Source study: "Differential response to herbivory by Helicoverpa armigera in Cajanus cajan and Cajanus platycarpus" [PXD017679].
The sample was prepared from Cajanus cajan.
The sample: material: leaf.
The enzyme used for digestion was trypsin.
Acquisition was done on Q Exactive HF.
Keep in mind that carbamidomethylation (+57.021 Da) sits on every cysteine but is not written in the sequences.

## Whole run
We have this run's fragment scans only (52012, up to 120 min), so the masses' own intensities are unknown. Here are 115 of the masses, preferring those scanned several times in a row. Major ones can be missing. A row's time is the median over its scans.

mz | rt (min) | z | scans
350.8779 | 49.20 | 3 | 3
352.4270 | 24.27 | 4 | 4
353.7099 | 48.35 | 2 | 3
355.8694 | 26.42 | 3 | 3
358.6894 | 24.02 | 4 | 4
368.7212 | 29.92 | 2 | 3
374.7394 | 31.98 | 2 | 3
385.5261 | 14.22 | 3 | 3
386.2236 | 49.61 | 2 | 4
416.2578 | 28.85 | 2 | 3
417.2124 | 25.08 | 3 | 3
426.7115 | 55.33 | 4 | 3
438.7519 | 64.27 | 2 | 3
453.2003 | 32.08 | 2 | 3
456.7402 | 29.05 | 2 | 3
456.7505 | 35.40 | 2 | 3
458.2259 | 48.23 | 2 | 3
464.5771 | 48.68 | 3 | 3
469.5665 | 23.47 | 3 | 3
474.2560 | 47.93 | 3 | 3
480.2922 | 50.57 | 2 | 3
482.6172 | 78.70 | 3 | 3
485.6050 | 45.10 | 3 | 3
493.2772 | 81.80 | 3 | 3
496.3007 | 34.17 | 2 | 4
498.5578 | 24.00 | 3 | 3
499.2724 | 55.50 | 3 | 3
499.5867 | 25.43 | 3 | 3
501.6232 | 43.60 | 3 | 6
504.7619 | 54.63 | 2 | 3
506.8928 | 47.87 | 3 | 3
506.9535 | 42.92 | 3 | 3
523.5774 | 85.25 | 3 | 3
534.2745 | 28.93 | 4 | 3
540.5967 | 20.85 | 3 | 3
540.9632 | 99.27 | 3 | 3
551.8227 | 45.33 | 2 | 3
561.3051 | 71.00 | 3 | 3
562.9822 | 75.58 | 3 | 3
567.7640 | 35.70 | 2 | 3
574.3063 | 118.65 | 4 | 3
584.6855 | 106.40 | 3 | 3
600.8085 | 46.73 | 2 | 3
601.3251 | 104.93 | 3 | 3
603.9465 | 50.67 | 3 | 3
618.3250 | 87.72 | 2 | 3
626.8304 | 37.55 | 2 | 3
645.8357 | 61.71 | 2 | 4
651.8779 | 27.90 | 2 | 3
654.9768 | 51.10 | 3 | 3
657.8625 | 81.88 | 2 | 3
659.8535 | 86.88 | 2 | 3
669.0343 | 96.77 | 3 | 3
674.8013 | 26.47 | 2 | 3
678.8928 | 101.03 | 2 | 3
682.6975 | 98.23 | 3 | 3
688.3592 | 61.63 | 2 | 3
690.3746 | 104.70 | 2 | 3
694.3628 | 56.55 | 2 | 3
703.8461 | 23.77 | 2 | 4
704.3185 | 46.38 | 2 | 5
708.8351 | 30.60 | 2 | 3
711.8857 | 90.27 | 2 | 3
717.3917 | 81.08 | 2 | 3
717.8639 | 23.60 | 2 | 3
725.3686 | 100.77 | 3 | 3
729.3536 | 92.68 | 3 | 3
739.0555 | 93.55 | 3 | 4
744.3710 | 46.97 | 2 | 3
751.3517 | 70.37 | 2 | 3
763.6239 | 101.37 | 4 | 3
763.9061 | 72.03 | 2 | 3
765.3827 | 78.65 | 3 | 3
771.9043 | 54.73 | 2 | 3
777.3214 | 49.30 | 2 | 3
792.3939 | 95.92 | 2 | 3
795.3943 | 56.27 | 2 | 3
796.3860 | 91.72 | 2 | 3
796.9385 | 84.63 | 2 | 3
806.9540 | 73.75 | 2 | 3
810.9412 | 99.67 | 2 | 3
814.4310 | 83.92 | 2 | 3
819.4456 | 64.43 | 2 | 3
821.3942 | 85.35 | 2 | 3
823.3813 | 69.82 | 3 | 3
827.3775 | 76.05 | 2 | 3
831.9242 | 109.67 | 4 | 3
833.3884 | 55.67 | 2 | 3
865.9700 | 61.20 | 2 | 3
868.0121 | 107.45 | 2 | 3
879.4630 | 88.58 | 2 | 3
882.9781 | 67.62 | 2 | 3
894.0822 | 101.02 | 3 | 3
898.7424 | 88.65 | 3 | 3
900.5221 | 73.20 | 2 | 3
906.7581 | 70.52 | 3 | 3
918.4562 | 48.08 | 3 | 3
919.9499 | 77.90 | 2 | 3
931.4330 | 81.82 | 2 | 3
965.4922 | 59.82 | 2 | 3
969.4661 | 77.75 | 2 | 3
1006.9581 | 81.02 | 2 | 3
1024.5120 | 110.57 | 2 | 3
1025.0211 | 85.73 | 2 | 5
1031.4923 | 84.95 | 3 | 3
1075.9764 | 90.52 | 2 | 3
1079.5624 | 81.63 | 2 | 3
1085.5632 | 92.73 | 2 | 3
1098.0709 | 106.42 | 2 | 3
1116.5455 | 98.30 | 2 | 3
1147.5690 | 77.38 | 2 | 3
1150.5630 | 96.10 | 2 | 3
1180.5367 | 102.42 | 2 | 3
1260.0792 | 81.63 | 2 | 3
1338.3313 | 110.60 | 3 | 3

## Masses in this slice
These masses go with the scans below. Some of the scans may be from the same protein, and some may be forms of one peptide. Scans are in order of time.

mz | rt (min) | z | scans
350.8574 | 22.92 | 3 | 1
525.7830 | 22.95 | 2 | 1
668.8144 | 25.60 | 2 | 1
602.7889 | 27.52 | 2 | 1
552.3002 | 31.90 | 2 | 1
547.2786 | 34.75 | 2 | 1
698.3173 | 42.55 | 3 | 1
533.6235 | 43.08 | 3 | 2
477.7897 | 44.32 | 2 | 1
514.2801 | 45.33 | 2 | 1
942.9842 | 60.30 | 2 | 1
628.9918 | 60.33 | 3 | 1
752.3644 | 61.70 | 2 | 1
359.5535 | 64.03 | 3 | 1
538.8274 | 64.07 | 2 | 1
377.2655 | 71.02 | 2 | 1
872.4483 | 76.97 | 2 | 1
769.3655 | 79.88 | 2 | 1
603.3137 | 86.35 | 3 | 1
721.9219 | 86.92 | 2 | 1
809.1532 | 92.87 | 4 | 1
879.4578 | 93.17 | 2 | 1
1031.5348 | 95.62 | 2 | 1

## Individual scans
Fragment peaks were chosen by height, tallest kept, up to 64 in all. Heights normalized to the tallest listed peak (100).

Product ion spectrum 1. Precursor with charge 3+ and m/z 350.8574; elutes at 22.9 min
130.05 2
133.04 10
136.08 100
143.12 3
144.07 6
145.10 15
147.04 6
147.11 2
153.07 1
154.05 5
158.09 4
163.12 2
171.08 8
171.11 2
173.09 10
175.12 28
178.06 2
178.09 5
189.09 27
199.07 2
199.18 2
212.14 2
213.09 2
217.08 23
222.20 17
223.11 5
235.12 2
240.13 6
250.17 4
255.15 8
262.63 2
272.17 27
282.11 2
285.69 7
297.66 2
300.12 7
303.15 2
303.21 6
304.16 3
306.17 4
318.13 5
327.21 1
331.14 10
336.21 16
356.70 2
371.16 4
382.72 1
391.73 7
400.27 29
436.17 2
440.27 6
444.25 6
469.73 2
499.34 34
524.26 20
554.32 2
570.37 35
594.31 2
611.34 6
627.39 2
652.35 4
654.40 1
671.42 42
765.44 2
Sequences that fit:
1. YSETAVKPR: 0.99
Peak identities: y1 +R (175.12) | y2 +P (272.17) | y3 +K (400.27) | y4 +V (499.34) | y4++ (250.17) | y5 +A (570.37) | y5++ (285.69) | y6 +T (671.42) | y6++ (336.21) | y8++ +SE (444.25) | y1-NH3 (158.09) | y2-NH3 (255.15) | y6-NH3 (654.40) | y6-H2O++ (327.21) | y7-H2O++ (391.73) | a2 (223.11) | int. AV-CO (143.12) | int. TA-CO (145.10) | int. AV (171.11) | int. TA (173.09) | int. SE-CO (189.09) | int. SE-H2O (199.07) | int. SE (217.08) | int. SET-H2O (300.12) | int. SET (318.13) | imm Y (136.08)

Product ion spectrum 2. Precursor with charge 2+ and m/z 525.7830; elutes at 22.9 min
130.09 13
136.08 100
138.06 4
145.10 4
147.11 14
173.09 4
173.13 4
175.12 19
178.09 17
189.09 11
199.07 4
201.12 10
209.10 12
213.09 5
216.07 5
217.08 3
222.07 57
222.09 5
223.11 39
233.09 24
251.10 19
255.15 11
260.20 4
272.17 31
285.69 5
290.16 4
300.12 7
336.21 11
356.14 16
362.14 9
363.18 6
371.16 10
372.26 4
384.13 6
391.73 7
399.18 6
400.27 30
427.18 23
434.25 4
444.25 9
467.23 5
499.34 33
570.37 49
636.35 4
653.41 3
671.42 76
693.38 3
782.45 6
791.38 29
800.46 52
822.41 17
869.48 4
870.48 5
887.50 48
Same neutral mass as scan 1, at another charge and at about the same time. Recurring here: that scan's y2, y3, y4, y5, y5++, y6, y6++ and y8++.
Sequences that fit:
1. YSETAVKPR: 0.99
Peak identities: y1 +R (175.12) | y2 +P (272.17) | y3 +K (400.27) | y4 +V (499.34) | y5 +A (570.37) | y5++ (285.69) | y6 +T (671.42) | y6++ (336.21) | y7 +E (800.46) | y8 +S (887.50) | y8++ (444.25) | b2 +YS (251.10) | y2-NH3 (255.15) | y6-H2O (653.41) | y7-H2O (782.45) | y7-H2O++ (391.73) | y8-H2O (869.48) | y8-NH3 (870.48) | b2-H2O (233.09) | b3-H2O (362.14) | a2 (223.11) | int. TA-CO (145.10) | int. TA (173.09) | int. SE-CO (189.09) | int. SE-H2O (199.07) | int. SE (217.08) | imm Y (136.08)

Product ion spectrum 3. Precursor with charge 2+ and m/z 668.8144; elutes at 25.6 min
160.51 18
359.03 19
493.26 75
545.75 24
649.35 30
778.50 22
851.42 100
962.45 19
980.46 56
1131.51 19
Sequences that fit:
1. IDQESDGVSASTK: 0.90
Peak identities: y5 (493.26) | y7 +GV (649.35) | y9 +SD (851.42) | y10 +E (980.46) | y10-H2O (962.45) | y11-H2O++ (545.75)

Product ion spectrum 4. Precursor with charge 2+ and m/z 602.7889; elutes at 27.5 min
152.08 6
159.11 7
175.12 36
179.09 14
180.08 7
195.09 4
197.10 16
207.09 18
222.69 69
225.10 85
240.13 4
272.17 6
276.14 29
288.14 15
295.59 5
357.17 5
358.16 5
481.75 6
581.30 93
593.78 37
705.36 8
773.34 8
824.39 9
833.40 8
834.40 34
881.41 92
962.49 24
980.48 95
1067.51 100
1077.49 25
Sequences that fit:
1. HSVGGADYGSVR: 0.99
Peak identities: y1 +R (175.12) | y5 (581.30) | y8 +GAD (824.39) | y9 +G (881.41) | y10 +V (980.48) | y11 +S (1067.51) | b2 +HS (225.10) | b2-H2O (207.09) | a2 (197.10) | precursor-H2O++ (593.78)

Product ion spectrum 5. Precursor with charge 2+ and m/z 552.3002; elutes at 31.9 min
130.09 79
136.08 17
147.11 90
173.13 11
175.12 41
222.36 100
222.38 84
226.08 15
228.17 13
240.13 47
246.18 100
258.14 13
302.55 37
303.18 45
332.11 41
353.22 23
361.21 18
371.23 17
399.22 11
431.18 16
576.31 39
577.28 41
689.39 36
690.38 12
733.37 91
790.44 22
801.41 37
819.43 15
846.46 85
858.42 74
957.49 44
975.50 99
Sequences that fit:
1. KELGVTDDVK: 0.99
Peak identities: y1 +K (147.11) | y2 +V (246.18) | y3 +D (361.21) | y5 +TD (577.28) | y7 +GV (733.37) | y8 +L (846.46) | y9 +E (975.50) | b2 +KE (258.14) | b3 +L (371.23) | b8 (858.42) | b9 +V (957.49) | y1-NH3 (130.09) | y2-H2O (228.17) | b2-H2O (240.13) | b3-H2O (353.22) | int. TDD (332.11) | int. ELGV (399.22) | int. VTDD (431.18)

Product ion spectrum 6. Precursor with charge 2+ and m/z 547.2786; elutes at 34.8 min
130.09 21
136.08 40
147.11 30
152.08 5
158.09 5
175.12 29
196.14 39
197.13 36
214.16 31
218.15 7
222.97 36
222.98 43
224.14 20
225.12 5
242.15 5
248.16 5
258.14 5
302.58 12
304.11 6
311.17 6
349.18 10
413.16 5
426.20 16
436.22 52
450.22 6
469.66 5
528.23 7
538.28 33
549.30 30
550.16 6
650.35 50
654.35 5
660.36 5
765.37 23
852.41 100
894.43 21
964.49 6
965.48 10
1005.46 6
Sequences that fit:
1. QLSDTISSSR: 0.99
Peak identities: y1 +R (175.12) | y3 +SS (349.18) | y4 +S (436.22) | y5 +I (549.30) | y6 +T (650.35) | y7 +D (765.37) | y8 +S (852.41) | y9 +L (965.48) | b2 +QL (242.15) | y1-NH3 (158.09) | b2-H2O (224.14) | b2-NH3 (225.12) | b3-H2O (311.17) | b4-H2O (426.20) | b5-NH3 (528.23) | a2 (214.16) | precursor-H2O++ (538.28) | int. SDT (304.11)

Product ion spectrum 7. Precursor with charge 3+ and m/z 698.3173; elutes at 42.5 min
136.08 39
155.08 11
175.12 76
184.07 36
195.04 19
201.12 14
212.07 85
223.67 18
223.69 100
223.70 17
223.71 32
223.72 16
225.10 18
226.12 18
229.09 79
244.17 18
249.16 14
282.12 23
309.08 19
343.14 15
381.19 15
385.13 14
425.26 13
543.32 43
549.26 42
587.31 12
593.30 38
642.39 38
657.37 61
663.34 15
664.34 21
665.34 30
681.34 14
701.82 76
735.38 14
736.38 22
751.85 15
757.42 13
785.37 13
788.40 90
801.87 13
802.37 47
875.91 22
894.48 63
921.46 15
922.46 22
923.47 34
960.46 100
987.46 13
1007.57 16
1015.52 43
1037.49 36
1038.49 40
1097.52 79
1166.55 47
Sequences that fit:
1. NNNFTVSSMHGDMPQKER selected as M+1: 0.99
Peak identities: y1 +R (175.12) | y5 (657.37) | y6 +M (788.40) | y8 +GD (960.46) | y9 +H (1097.52) | y9++ (549.26) | y12++ +SSM (701.82) | y14++ +TV (801.87) | b2 +NN (229.09) | b3 +N (343.14) | b2-NH3 (212.07) | y14++ isotope (802.37)

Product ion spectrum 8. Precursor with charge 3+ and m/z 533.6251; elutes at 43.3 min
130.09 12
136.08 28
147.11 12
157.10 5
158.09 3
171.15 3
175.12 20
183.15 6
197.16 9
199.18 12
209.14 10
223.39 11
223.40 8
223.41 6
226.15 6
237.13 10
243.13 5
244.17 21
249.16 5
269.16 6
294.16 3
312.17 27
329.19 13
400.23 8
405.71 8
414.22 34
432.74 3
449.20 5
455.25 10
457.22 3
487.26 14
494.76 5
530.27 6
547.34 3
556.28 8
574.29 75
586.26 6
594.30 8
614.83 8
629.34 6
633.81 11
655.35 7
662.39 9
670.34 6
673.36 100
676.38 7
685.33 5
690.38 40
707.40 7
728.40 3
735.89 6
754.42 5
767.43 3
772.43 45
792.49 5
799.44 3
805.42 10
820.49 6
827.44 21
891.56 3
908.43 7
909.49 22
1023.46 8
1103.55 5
Sequences that fit:
1. KLEYGVHVVSGTPGR: 0.99
Peak identities: y1 +R (175.12) | y3 +PG (329.19) | y5 +GT (487.26) | y6 +S (574.29) | y7 +V (673.36) | y8 +V (772.43) | y9 +H (909.49) | y9++ (455.25) | y12++ +YGV (614.83) | y14++ +LE (735.89) | b6 (690.38) | b7 +H (827.44) | b7++ (414.22) | y1-NH3 (158.09) | y3-NH3 (312.17) | y6-H2O (556.28) | y7-H2O (655.35) | y8-H2O (754.42) | y13-H2O++ (670.34) | b7-NH3++ (405.71) | a6 (662.39) | a7 (799.44) | int. GV (157.10) | int. VH-CO (209.14) | int. VH (237.13) | int. LE (243.13) | int. GVH (294.16) | int. EYGV (449.20) | int. YGVH (457.22) | imm Y (136.08)

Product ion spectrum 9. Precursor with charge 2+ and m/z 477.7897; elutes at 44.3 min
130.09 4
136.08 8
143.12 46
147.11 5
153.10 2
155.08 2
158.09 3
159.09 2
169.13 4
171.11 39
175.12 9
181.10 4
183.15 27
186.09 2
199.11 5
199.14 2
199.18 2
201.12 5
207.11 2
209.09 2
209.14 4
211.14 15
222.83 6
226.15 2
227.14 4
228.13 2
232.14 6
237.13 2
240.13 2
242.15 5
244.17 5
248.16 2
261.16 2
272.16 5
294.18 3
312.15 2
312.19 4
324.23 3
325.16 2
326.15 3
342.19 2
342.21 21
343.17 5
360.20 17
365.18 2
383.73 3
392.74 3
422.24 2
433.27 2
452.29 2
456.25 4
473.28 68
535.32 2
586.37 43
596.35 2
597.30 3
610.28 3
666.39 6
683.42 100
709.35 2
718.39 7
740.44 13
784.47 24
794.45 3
Sequences that fit:
1. AVTPIIQGR: 0.99
Peak identities: y1 +R (175.12) | y2 +G (232.14) | y3 +Q (360.20) | y4 +I (473.28) | y5 +I (586.37) | y6 +P (683.42) | y6++ (342.21) | y7 +T (784.47) | y7++ (392.74) | b2 +AV (171.11) | b3 +T (272.16) | y1-NH3 (158.09) | y3-H2O (342.19) | y3-NH3 (343.17) | y4-NH3 (456.25) | y6-NH3 (666.39) | y7-H2O++ (383.73) | y8-H2O++ (433.27) | b2-H2O (153.10) | a2 (143.12) | a3 (244.17) | int. TP-H2O (181.10) | int. PI-CO (183.15) | int. QG (186.09) | int. TP (199.11) | int. VT (201.12) | int. PI (211.14) | int. IQ (242.15) | int. TPI-H2O (294.18) | int. TPI (312.19) | int. PII (324.23) | int. PIIQ (452.29)

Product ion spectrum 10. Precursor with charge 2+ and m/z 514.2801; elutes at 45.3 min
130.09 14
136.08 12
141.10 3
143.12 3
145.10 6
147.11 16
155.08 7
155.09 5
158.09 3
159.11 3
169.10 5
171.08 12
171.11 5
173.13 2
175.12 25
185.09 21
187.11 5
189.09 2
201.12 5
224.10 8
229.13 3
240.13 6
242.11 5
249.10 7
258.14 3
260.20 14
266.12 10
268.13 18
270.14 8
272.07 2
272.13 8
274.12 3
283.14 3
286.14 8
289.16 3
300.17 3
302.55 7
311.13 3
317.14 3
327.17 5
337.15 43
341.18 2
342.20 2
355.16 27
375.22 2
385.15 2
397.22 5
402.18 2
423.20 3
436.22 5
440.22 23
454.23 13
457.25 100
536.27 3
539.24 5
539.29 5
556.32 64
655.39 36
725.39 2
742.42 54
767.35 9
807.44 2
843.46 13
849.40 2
Sequences that fit:
1. [Acetyl]-AATSVVPANR: 0.99
Peak identities: y1 +R (175.12) | y2 +N (289.16) | y4 +PA (457.25) | y5 +V (556.32) | y6 +V (655.39) | y7 +S (742.42) | y8 +T (843.46) | b2 +[Acetyl]-AA (185.09) | b3 +T (286.14) | y1-NH3 (158.09) | y2-NH3 (272.13) | y4-NH3 (440.22) | y5-NH3 (539.29) | y7-NH3 (725.39) | b3-H2O (268.13) | b4-H2O (355.16) | b5-H2O (454.23) | a3 (258.14) | int. PA-CO (141.10) | int. SV-CO (159.11) | int. PA (169.10) | int. TS-H2O (171.08) | int. SV (187.11) | int. TS (189.09) | int. PAN (283.14)

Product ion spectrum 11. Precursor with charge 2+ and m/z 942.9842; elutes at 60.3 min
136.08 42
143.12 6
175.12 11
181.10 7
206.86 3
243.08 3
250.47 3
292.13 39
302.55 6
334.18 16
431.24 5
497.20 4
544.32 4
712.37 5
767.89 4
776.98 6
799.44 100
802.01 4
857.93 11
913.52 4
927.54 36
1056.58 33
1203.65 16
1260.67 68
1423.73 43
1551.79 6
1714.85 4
Sequences that fit:
1. GIYQYGFEKPSAIQQR: 0.99
Peak identities: y1 +R (175.12) | y3 +QQ (431.24) | y4 +I (544.32) | y7 +PSA (799.44) | y8 +K (927.54) | y9 +E (1056.58) | y10 +F (1203.65) | y11 +G (1260.67) | y12 +Y (1423.73) | y12++ (712.37) | y13 +Q (1551.79) | y14 +Y (1714.85) | y14++ (857.93) | b3 +GIY (334.18) | y13-NH3++ (767.89) | a2 (143.12) | int. YQ (292.13) | int. YGFE (497.20) | imm Y (136.08)

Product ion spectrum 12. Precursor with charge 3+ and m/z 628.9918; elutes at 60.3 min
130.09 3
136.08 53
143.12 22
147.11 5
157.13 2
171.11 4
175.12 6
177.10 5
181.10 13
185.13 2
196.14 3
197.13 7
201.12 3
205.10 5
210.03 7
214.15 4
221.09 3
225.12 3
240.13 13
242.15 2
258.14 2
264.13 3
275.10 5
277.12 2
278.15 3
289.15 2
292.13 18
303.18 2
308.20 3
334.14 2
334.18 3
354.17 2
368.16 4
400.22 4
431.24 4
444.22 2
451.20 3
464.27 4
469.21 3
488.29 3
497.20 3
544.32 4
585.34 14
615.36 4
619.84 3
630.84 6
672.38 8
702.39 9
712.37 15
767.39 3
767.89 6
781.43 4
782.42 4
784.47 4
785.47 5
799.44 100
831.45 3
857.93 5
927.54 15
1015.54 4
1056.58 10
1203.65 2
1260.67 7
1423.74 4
Same neutral mass as scan 11, in a different charge state and at about the same time. Shared peaks include that scan's y7, y8, y9, y10, y11, y12, y12++ and y14++.
Sequences that fit:
1. GIYQYGFEKPSAIQQR: 0.99
Peak identities: y1 +R (175.12) | y2 +Q (303.18) | y3 +Q (431.24) | y4 +I (544.32) | y5 +A (615.36) | y6 +S (702.39) | y7 +P (799.44) | y7++ (400.22) | y8 +K (927.54) | y8++ (464.27) | y9 +E (1056.58) | y10 +F (1203.65) | y11 +G (1260.67) | y11++ (630.84) | y12 +Y (1423.74) | y12++ (712.37) | y14++ +YQ (857.93) | b2 +GI (171.11) | b3 +Y (334.18) | y7-H2O (781.43) | y7-NH3 (782.42) | y13-H2O++ (767.39) | y13-NH3++ (767.89) | b4-H2O (444.22) | a2 (143.12) | int. AI-CO (157.13) | int. GF-CO (177.10) | int. AI (185.13) | int. GF (205.10) | int. IQ-CO (214.15) | int. YG (221.09) | int. EK-H2O (240.13) | int. IQ (242.15) | int. EK (258.14) | int. YQ-CO (264.13) | int. FE (277.12) | int. YQ (292.13) | int. GFE (334.14) | int. YGF (368.16) | int. YGFE (497.20) | imm Y (136.08)

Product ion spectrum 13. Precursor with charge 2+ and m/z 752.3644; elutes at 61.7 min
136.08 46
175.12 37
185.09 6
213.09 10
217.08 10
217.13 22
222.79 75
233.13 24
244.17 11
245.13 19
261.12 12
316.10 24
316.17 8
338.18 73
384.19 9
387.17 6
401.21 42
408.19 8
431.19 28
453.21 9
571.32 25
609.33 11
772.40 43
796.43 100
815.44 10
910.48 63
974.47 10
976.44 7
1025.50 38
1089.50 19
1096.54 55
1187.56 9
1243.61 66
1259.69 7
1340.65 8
Sequences that fit:
1. YPFADNPQGLPER: 0.99
Peak identities: y1 +R (175.12) | y3 +PE (401.21) | y5 +GL (571.32) | y7 +PQ (796.43) | y8 +N (910.48) | y9 +D (1025.50) | y10 +A (1096.54) | y11 +F (1243.61) | y12 +P (1340.65) | b2 +YP (261.12) | b3 +F (408.19) | y3-NH3 (384.19) | a2 (233.13) | int. PF-CO (217.13) | int. PF (245.13) | int. PFA (316.17) | int. PFAD (431.19) | imm Y (136.08)

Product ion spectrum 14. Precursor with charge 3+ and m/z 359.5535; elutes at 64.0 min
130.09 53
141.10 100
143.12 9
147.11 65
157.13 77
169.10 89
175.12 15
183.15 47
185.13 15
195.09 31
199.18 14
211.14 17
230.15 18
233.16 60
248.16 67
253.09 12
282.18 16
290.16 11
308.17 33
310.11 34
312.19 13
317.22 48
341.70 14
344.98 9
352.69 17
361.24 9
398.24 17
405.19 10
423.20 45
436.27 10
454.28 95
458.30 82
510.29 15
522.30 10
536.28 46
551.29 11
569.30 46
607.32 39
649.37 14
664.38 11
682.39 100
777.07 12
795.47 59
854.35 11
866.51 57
Sequences that fit:
1. LPRSIYSLK: 0.55
Peak identities: y1 +K (147.11) | y4 +YSL (510.29) | y5++ +I (312.19) | y7 +RS (866.51) | b2 +LP (211.14) | b4 +RS (454.28) | y1-NH3 (130.09) | b3-H2O++ (175.12) | b4-H2O (436.27) | a2 (183.15)

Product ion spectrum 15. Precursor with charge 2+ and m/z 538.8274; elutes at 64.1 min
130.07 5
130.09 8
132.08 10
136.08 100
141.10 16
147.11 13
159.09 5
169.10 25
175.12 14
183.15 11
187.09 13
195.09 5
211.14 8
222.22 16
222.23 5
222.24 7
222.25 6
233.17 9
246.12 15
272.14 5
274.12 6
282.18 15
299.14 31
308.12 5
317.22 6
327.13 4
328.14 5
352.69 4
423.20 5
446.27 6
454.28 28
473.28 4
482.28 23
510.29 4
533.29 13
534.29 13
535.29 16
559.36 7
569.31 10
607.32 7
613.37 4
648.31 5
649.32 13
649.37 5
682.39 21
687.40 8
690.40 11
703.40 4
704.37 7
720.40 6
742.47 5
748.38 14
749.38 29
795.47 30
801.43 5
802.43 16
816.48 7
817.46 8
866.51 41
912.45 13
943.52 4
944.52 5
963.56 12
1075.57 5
Sequences that fit:
1. LPRSIYSLK: 0.80
Peak identities: y1 +K (147.11) | y4 +YSL (510.29) | y7 +RSI (866.51) | y8 +P (963.56) | y8++ (482.28) | b2 +LP (211.14) | b4 +RS (454.28) | b7 +IYS (817.46) | y1-NH3 (130.09) | y8-H2O++ (473.28) | a2 (183.15) | int. PRSIYS (704.37) | imm Y (136.08)

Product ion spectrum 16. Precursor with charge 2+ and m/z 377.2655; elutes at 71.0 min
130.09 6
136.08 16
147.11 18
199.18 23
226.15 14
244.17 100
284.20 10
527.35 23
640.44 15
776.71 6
Sequences that fit:
1. LIGIIPK: 0.50
2. ILGLLPK: 0.50
Peak identities, assuming the first: y1 +K (147.11) | y2 +P (244.17) | y5 +GII (527.35) | y6 +I (640.44) | b3 +LIG (284.20) | y1-NH3 (130.09) | y2-H2O (226.15) | a2 (199.18)

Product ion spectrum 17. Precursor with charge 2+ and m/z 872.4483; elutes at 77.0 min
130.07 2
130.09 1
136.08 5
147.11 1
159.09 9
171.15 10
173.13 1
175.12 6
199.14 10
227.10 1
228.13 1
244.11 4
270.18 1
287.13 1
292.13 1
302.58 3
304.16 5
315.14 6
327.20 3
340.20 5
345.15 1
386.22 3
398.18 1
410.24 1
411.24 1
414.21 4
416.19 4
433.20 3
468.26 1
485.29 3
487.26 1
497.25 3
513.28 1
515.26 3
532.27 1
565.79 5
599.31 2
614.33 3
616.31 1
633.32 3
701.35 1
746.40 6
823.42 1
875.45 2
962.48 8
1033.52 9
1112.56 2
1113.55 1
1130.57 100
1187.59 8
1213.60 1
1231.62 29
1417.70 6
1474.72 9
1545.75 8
Sequences that fit:
1. VVAGWTPASELTVEER: 0.99
Peak identities: y1 +R (175.12) | y2 +E (304.16) | y3 +E (433.20) | y4 +V (532.27) | y5 +T (633.32) | y6 +L (746.40) | y7 +E (875.45) | y8 +S (962.48) | y9 +A (1033.52) | y10 +P (1130.57) | y10++ (565.79) | y11 +T (1231.62) | y11++ (616.31) | y12 +W (1417.70) | y13 +G (1474.72) | y14 +A (1545.75) | b2 +VV (199.14) | b3 +A (270.18) | b4 +G (327.20) | b5 +W (513.28) | b6 +T (614.33) | y2-NH3 (287.13) | y10-H2O (1112.56) | y10-NH3 (1113.55) | y11-H2O (1213.60) | a2 (171.15) | a5 (485.29) | int. VAG (228.13) | int. GW (244.11) | int. AGW (315.14) | int. GWT (345.15) | int. VAGW (414.21) | int. AGWT (416.19) | int. PASELT (599.31) | imm W (159.09)

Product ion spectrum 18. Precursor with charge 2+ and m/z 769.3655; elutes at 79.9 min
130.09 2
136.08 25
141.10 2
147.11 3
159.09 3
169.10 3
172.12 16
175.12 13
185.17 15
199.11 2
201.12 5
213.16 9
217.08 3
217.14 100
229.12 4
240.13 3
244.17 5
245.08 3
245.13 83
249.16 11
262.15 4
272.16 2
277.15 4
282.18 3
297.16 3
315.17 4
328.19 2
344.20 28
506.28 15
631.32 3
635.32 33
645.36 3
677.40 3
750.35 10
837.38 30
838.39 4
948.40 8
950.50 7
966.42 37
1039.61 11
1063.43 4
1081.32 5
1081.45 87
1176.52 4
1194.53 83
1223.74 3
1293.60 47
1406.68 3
Sequences that fit:
1. MLVLDESDEMLSR: 0.99
Peak identities: y1 +R (175.12) | y2 +S (262.15) | y4 +ML (506.28) | y5 +E (635.32) | y6 +D (750.35) | y7 +S (837.38) | y8 +E (966.42) | y9 +D (1081.45) | y10 +L (1194.53) | y11 +V (1293.60) | y12 +L (1406.68) | b2 +ML (245.13) | b3 +V (344.20) | y8-H2O (948.40) | y9-H2O (1063.43) | y10-H2O (1176.52) | a2 (217.14) | int. LV-CO (185.17) | int. LS (201.12) | int. LV (213.16) | int. ES (217.08) | int. LD (229.12) | int. DE (245.08) | int. VLD (328.19)

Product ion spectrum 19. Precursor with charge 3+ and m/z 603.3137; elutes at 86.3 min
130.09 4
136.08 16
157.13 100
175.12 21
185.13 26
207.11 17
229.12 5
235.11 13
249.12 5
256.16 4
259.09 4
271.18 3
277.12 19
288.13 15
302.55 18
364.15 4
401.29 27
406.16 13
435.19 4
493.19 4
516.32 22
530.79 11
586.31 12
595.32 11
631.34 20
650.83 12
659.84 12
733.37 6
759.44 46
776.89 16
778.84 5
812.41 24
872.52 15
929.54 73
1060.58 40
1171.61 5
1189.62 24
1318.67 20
Sequences that fit:
1. AIASFEEMGIKDDLLR: 0.99
Peak identities: y1 +R (175.12) | y3 +LL (401.29) | y4 +D (516.32) | y5 +D (631.34) | y6 +K (759.44) | y7 +I (872.52) | y8 +G (929.54) | y9 +M (1060.58) | y9++ (530.79) | y10 +E (1189.62) | y10++ (595.32) | y11 +E (1318.67) | y11++ (659.84) | y12++ +F (733.37) | y13++ +S (776.89) | y14++ +A (812.41) | b2 +AI (185.13) | b3 +A (256.16) | y2-NH3 (271.18) | y10-H2O (1171.61) | y10-H2O++ (586.31) | y11-H2O++ (650.83) | a2 (157.13) | int. SF-CO (207.11) | int. DL (229.12) | int. SF (235.11) | int. FE-CO (249.12) | int. EE (259.09) | int. FE (277.12) | int. SFE (364.15) | int. FEE (406.16) | int. ASFE (435.19) | int. SFEE (493.19)

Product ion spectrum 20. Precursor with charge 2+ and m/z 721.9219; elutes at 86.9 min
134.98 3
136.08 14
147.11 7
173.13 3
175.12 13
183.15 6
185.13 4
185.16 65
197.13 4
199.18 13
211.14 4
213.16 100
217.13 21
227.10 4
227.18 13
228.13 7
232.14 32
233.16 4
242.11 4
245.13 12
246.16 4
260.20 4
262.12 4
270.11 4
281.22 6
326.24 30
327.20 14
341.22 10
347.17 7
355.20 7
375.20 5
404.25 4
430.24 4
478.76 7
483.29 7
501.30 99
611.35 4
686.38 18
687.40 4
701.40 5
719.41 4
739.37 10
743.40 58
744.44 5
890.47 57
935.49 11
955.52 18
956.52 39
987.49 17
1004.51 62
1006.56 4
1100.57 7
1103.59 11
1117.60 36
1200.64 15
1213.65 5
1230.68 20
Sequences that fit:
1. LVILNFGGQPSGLK: 0.99
Peak identities: y1 +K (147.11) | y2 +L (260.20) | y4 +SG (404.25) | y5 +P (501.30) | y7 +GQ (686.38) | y8 +G (743.40) | y9 +F (890.47) | y10 +N (1004.51) | y11 +L (1117.60) | y12 +I (1230.68) | b2 +LV (213.16) | b3 +I (326.24) | y5-H2O (483.29) | y6-H2O (611.35) | y10-NH3 (987.49) | y11-NH3 (1100.57) | y12-NH3 (1213.65) | a2 (185.16) | int. IL-CO (199.18) | int. IL (227.18) | int. LN (228.13) | int. PSG (242.11) | int. NF (262.12) | int. ILN (341.22) | int. PSGL (355.20) | int. LNF (375.20)

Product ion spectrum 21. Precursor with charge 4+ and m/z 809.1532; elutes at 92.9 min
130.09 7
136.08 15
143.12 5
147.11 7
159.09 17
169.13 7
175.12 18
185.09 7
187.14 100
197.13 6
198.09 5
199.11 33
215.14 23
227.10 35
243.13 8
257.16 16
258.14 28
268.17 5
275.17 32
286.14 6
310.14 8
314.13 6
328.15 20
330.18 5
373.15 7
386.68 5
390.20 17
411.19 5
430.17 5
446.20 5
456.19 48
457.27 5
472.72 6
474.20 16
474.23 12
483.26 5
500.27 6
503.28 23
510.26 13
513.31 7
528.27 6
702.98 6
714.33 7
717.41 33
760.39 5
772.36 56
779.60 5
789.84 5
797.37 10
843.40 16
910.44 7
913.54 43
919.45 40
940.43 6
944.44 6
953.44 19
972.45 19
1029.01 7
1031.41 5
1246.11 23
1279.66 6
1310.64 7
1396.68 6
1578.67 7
Sequences that fit:
1. TIPETTVGETFLEEYKN[Deamidated]HNDPVTIIDQK selected as M+1: 0.80
2. TIPETTVGETFLEEYKNHN[Deamidated]DPVTIIDQK selected as M+1: 0.10
Peak identities, assuming the first: y1 +K (147.11) | y2 +Q (275.17) | y3 +D (390.20) | y4 +I (503.28) | y6 +TI (717.41) | y8 +PV (913.54) | y8++ (457.27) | y11 +HND (1279.66) | y17++ (1029.01) | y21++ (1246.11) | y24++ +TTV (1396.68) | b2 +TI (215.14) | y1-NH3 (130.09) | y2-H2O (257.16) | y2-NH3 (258.14) | b2-H2O (197.13) | b9-H2O (910.44) | a2 (187.14) | int. PE-CO (199.11) | int. PE (227.10) | int. LE (243.13) | int. VGE (286.14) | int. PET-H2O (310.14) | int. PET (328.15) | int. PETTV (528.27) | imm Y (136.08)

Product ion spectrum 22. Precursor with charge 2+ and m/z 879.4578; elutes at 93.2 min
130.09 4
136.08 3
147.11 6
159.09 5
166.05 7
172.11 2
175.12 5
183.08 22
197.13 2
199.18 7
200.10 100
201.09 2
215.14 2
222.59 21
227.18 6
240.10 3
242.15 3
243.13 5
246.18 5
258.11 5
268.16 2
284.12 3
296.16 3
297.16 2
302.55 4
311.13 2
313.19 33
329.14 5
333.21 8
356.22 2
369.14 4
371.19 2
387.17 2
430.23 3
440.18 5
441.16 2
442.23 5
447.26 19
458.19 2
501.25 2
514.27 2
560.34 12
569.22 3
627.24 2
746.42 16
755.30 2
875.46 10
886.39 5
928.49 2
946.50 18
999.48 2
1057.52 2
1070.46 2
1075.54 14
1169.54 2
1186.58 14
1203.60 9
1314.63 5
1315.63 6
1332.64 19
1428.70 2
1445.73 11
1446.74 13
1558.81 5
Sequences that fit:
1. AQILEQEAEWLNSVK: 0.99
Peak identities: y1 +K (147.11) | y2 +V (246.18) | y3 +S (333.21) | y4 +N (447.26) | y5 +L (560.34) | y6 +W (746.42) | y7 +E (875.46) | y8 +A (946.50) | y9 +E (1075.54) | y10 +Q (1203.60) | y11 +E (1332.64) | y12 +L (1445.73) | y13 +I (1558.81) | b2 +AQ (200.10) | b3 +I (313.19) | y1-NH3 (130.09) | y4-NH3 (430.23) | y8-H2O (928.49) | y9-H2O (1057.52) | y10-NH3 (1186.58) | y11-H2O (1314.63) | y11-NH3 (1315.63) | y12-NH3 (1428.70) | b2-NH3 (183.08) | b3-NH3 (296.16) | a2 (172.11) | int. IL-CO (199.18) | int. EA (201.09) | int. LE-CO (215.14) | int. IL (227.18) | int. EQ-H2O (240.10) | int. QI (242.15) | int. LE (243.13) | int. EQ (258.11) | int. QEA-H2O (311.13) | int. QEA (329.14) | int. ILE (356.22) | int. LEQ (371.19) | int. AEW (387.17) | int. EQEA (458.19) | int. WLNS (501.25) | imm W (159.09) | y12 isotope (1446.74)

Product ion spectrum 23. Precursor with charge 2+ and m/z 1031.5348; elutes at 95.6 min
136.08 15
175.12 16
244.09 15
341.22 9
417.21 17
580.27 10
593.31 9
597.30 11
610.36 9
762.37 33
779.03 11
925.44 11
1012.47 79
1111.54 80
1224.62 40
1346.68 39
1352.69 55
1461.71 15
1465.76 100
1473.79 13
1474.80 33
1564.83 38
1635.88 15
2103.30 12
Sequences that fit:
1. GGNPTAVLQIVSYGSELSNR: 0.99
Peak identities: y1 +R (175.12) | y7 (762.37) | y8 +Y (925.44) | y9 +S (1012.47) | y10 +V (1111.54) | y11 +I (1224.62) | y12 +Q (1352.69) | y13 +L (1465.76) | y14 +V (1564.83) | y15 +A (1635.88) | b7 (597.30) | b7-NH3 (580.27) | int. VLQ (341.22) | int. PTAVLQ (610.36) | imm Y (136.08)

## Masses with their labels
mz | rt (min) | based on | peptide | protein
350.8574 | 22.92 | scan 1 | YSETAVKPR | Galactokinase (A0A151SH14)
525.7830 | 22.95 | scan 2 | YSETAVKPR | Galactokinase (A0A151SH14)
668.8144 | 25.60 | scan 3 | IDQESDGVSASTK | Galactokinase (A0A151SH14)
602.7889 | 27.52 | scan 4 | HSVGGADYGSVR | Galactokinase (A0A151SH14)
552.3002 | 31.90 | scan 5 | KELGVTDDVK | Galactokinase (A0A151SH14)
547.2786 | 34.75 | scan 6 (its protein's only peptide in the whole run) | QLSDTISSSR | Ribosomal RNA-processing protein 43 (A0A151QPU2) (rests on one peptide)
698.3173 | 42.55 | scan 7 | NNNFTVSSMHGDMPQKER selected as M+1 | RNA helicase (A0A151T5P5)
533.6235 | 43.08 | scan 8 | KLEYGVHVVSGTPGR | RNA helicase (A0A151T5P5)
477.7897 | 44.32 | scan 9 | AVTPIIQGR | RNA helicase (A0A151T5P5)
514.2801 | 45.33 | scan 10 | [Acetyl]-AATSVVPANR | RNA helicase (A0A151T5P5)
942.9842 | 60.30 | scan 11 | GIYQYGFEKPSAIQQR | RNA helicase (A0A151T5P5)
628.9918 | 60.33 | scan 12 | GIYQYGFEKPSAIQQR | RNA helicase (A0A151T5P5)
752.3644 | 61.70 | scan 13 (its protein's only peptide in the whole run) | YPFADNPQGLPER | GDSL esterase/lipase At5g45920 family (A0A151RI70) (rests on one peptide)
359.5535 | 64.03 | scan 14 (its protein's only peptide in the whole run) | LPRSIYSLK (uncertain) | Copia protein (A0A151TX35), if the peptide is right (rests on one peptide)
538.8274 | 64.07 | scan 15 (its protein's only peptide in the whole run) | LPRSIYSLK (uncertain) | Copia protein (A0A151TX35), if the peptide is right (rests on one peptide)
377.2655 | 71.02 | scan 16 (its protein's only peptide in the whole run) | LIGIIPK (I or L uncertain) | LRR receptor-like serine/threonine-protein kinase RCH1 (A0A151TDM9) (rests on one peptide)
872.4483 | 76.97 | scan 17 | VVAGWTPASELTVEER | 14-3-3-like protein B (A0A151TSS1)
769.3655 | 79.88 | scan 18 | MLVLDESDEMLSR | RNA helicase (A0A151T5P5)
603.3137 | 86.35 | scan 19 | AIASFEEMGIKDDLLR | RNA helicase (A0A151T5P5)
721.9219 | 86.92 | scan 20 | LVILNFGGQPSGLK | Galactokinase (A0A151SH14)
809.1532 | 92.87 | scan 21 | TIPETTVGETFLEEYKN[Deamidated]HNDPVTIIDQK selected as M+1 (uncertain) | Galactokinase (A0A151SH14)
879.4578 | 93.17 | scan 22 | AQILEQEAEWLNSVK | Galactokinase (A0A151SH14)
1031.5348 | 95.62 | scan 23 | GGNPTAVLQIVSYGSELSNR | Galactokinase (A0A151SH14)

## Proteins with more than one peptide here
- Scans 1, 2, 3, 4, 5, 20, 21, 22 and 23: 8 peptides of Galactokinase (KK1_000240, A0A151SH14). These scans cover residues 3-15, 96-119, 216-239, 546-565, 727-738 and 802-829 of its 996 residues.
- Scans 7, 8, 9, 10, 11, 12, 18 and 19: 7 peptides of RNA helicase (KK1_016876, A0A151T5P5). These scans cover residues 2-11, 31-71, 147-161, 178-190 and 294-311 of its 408 residues.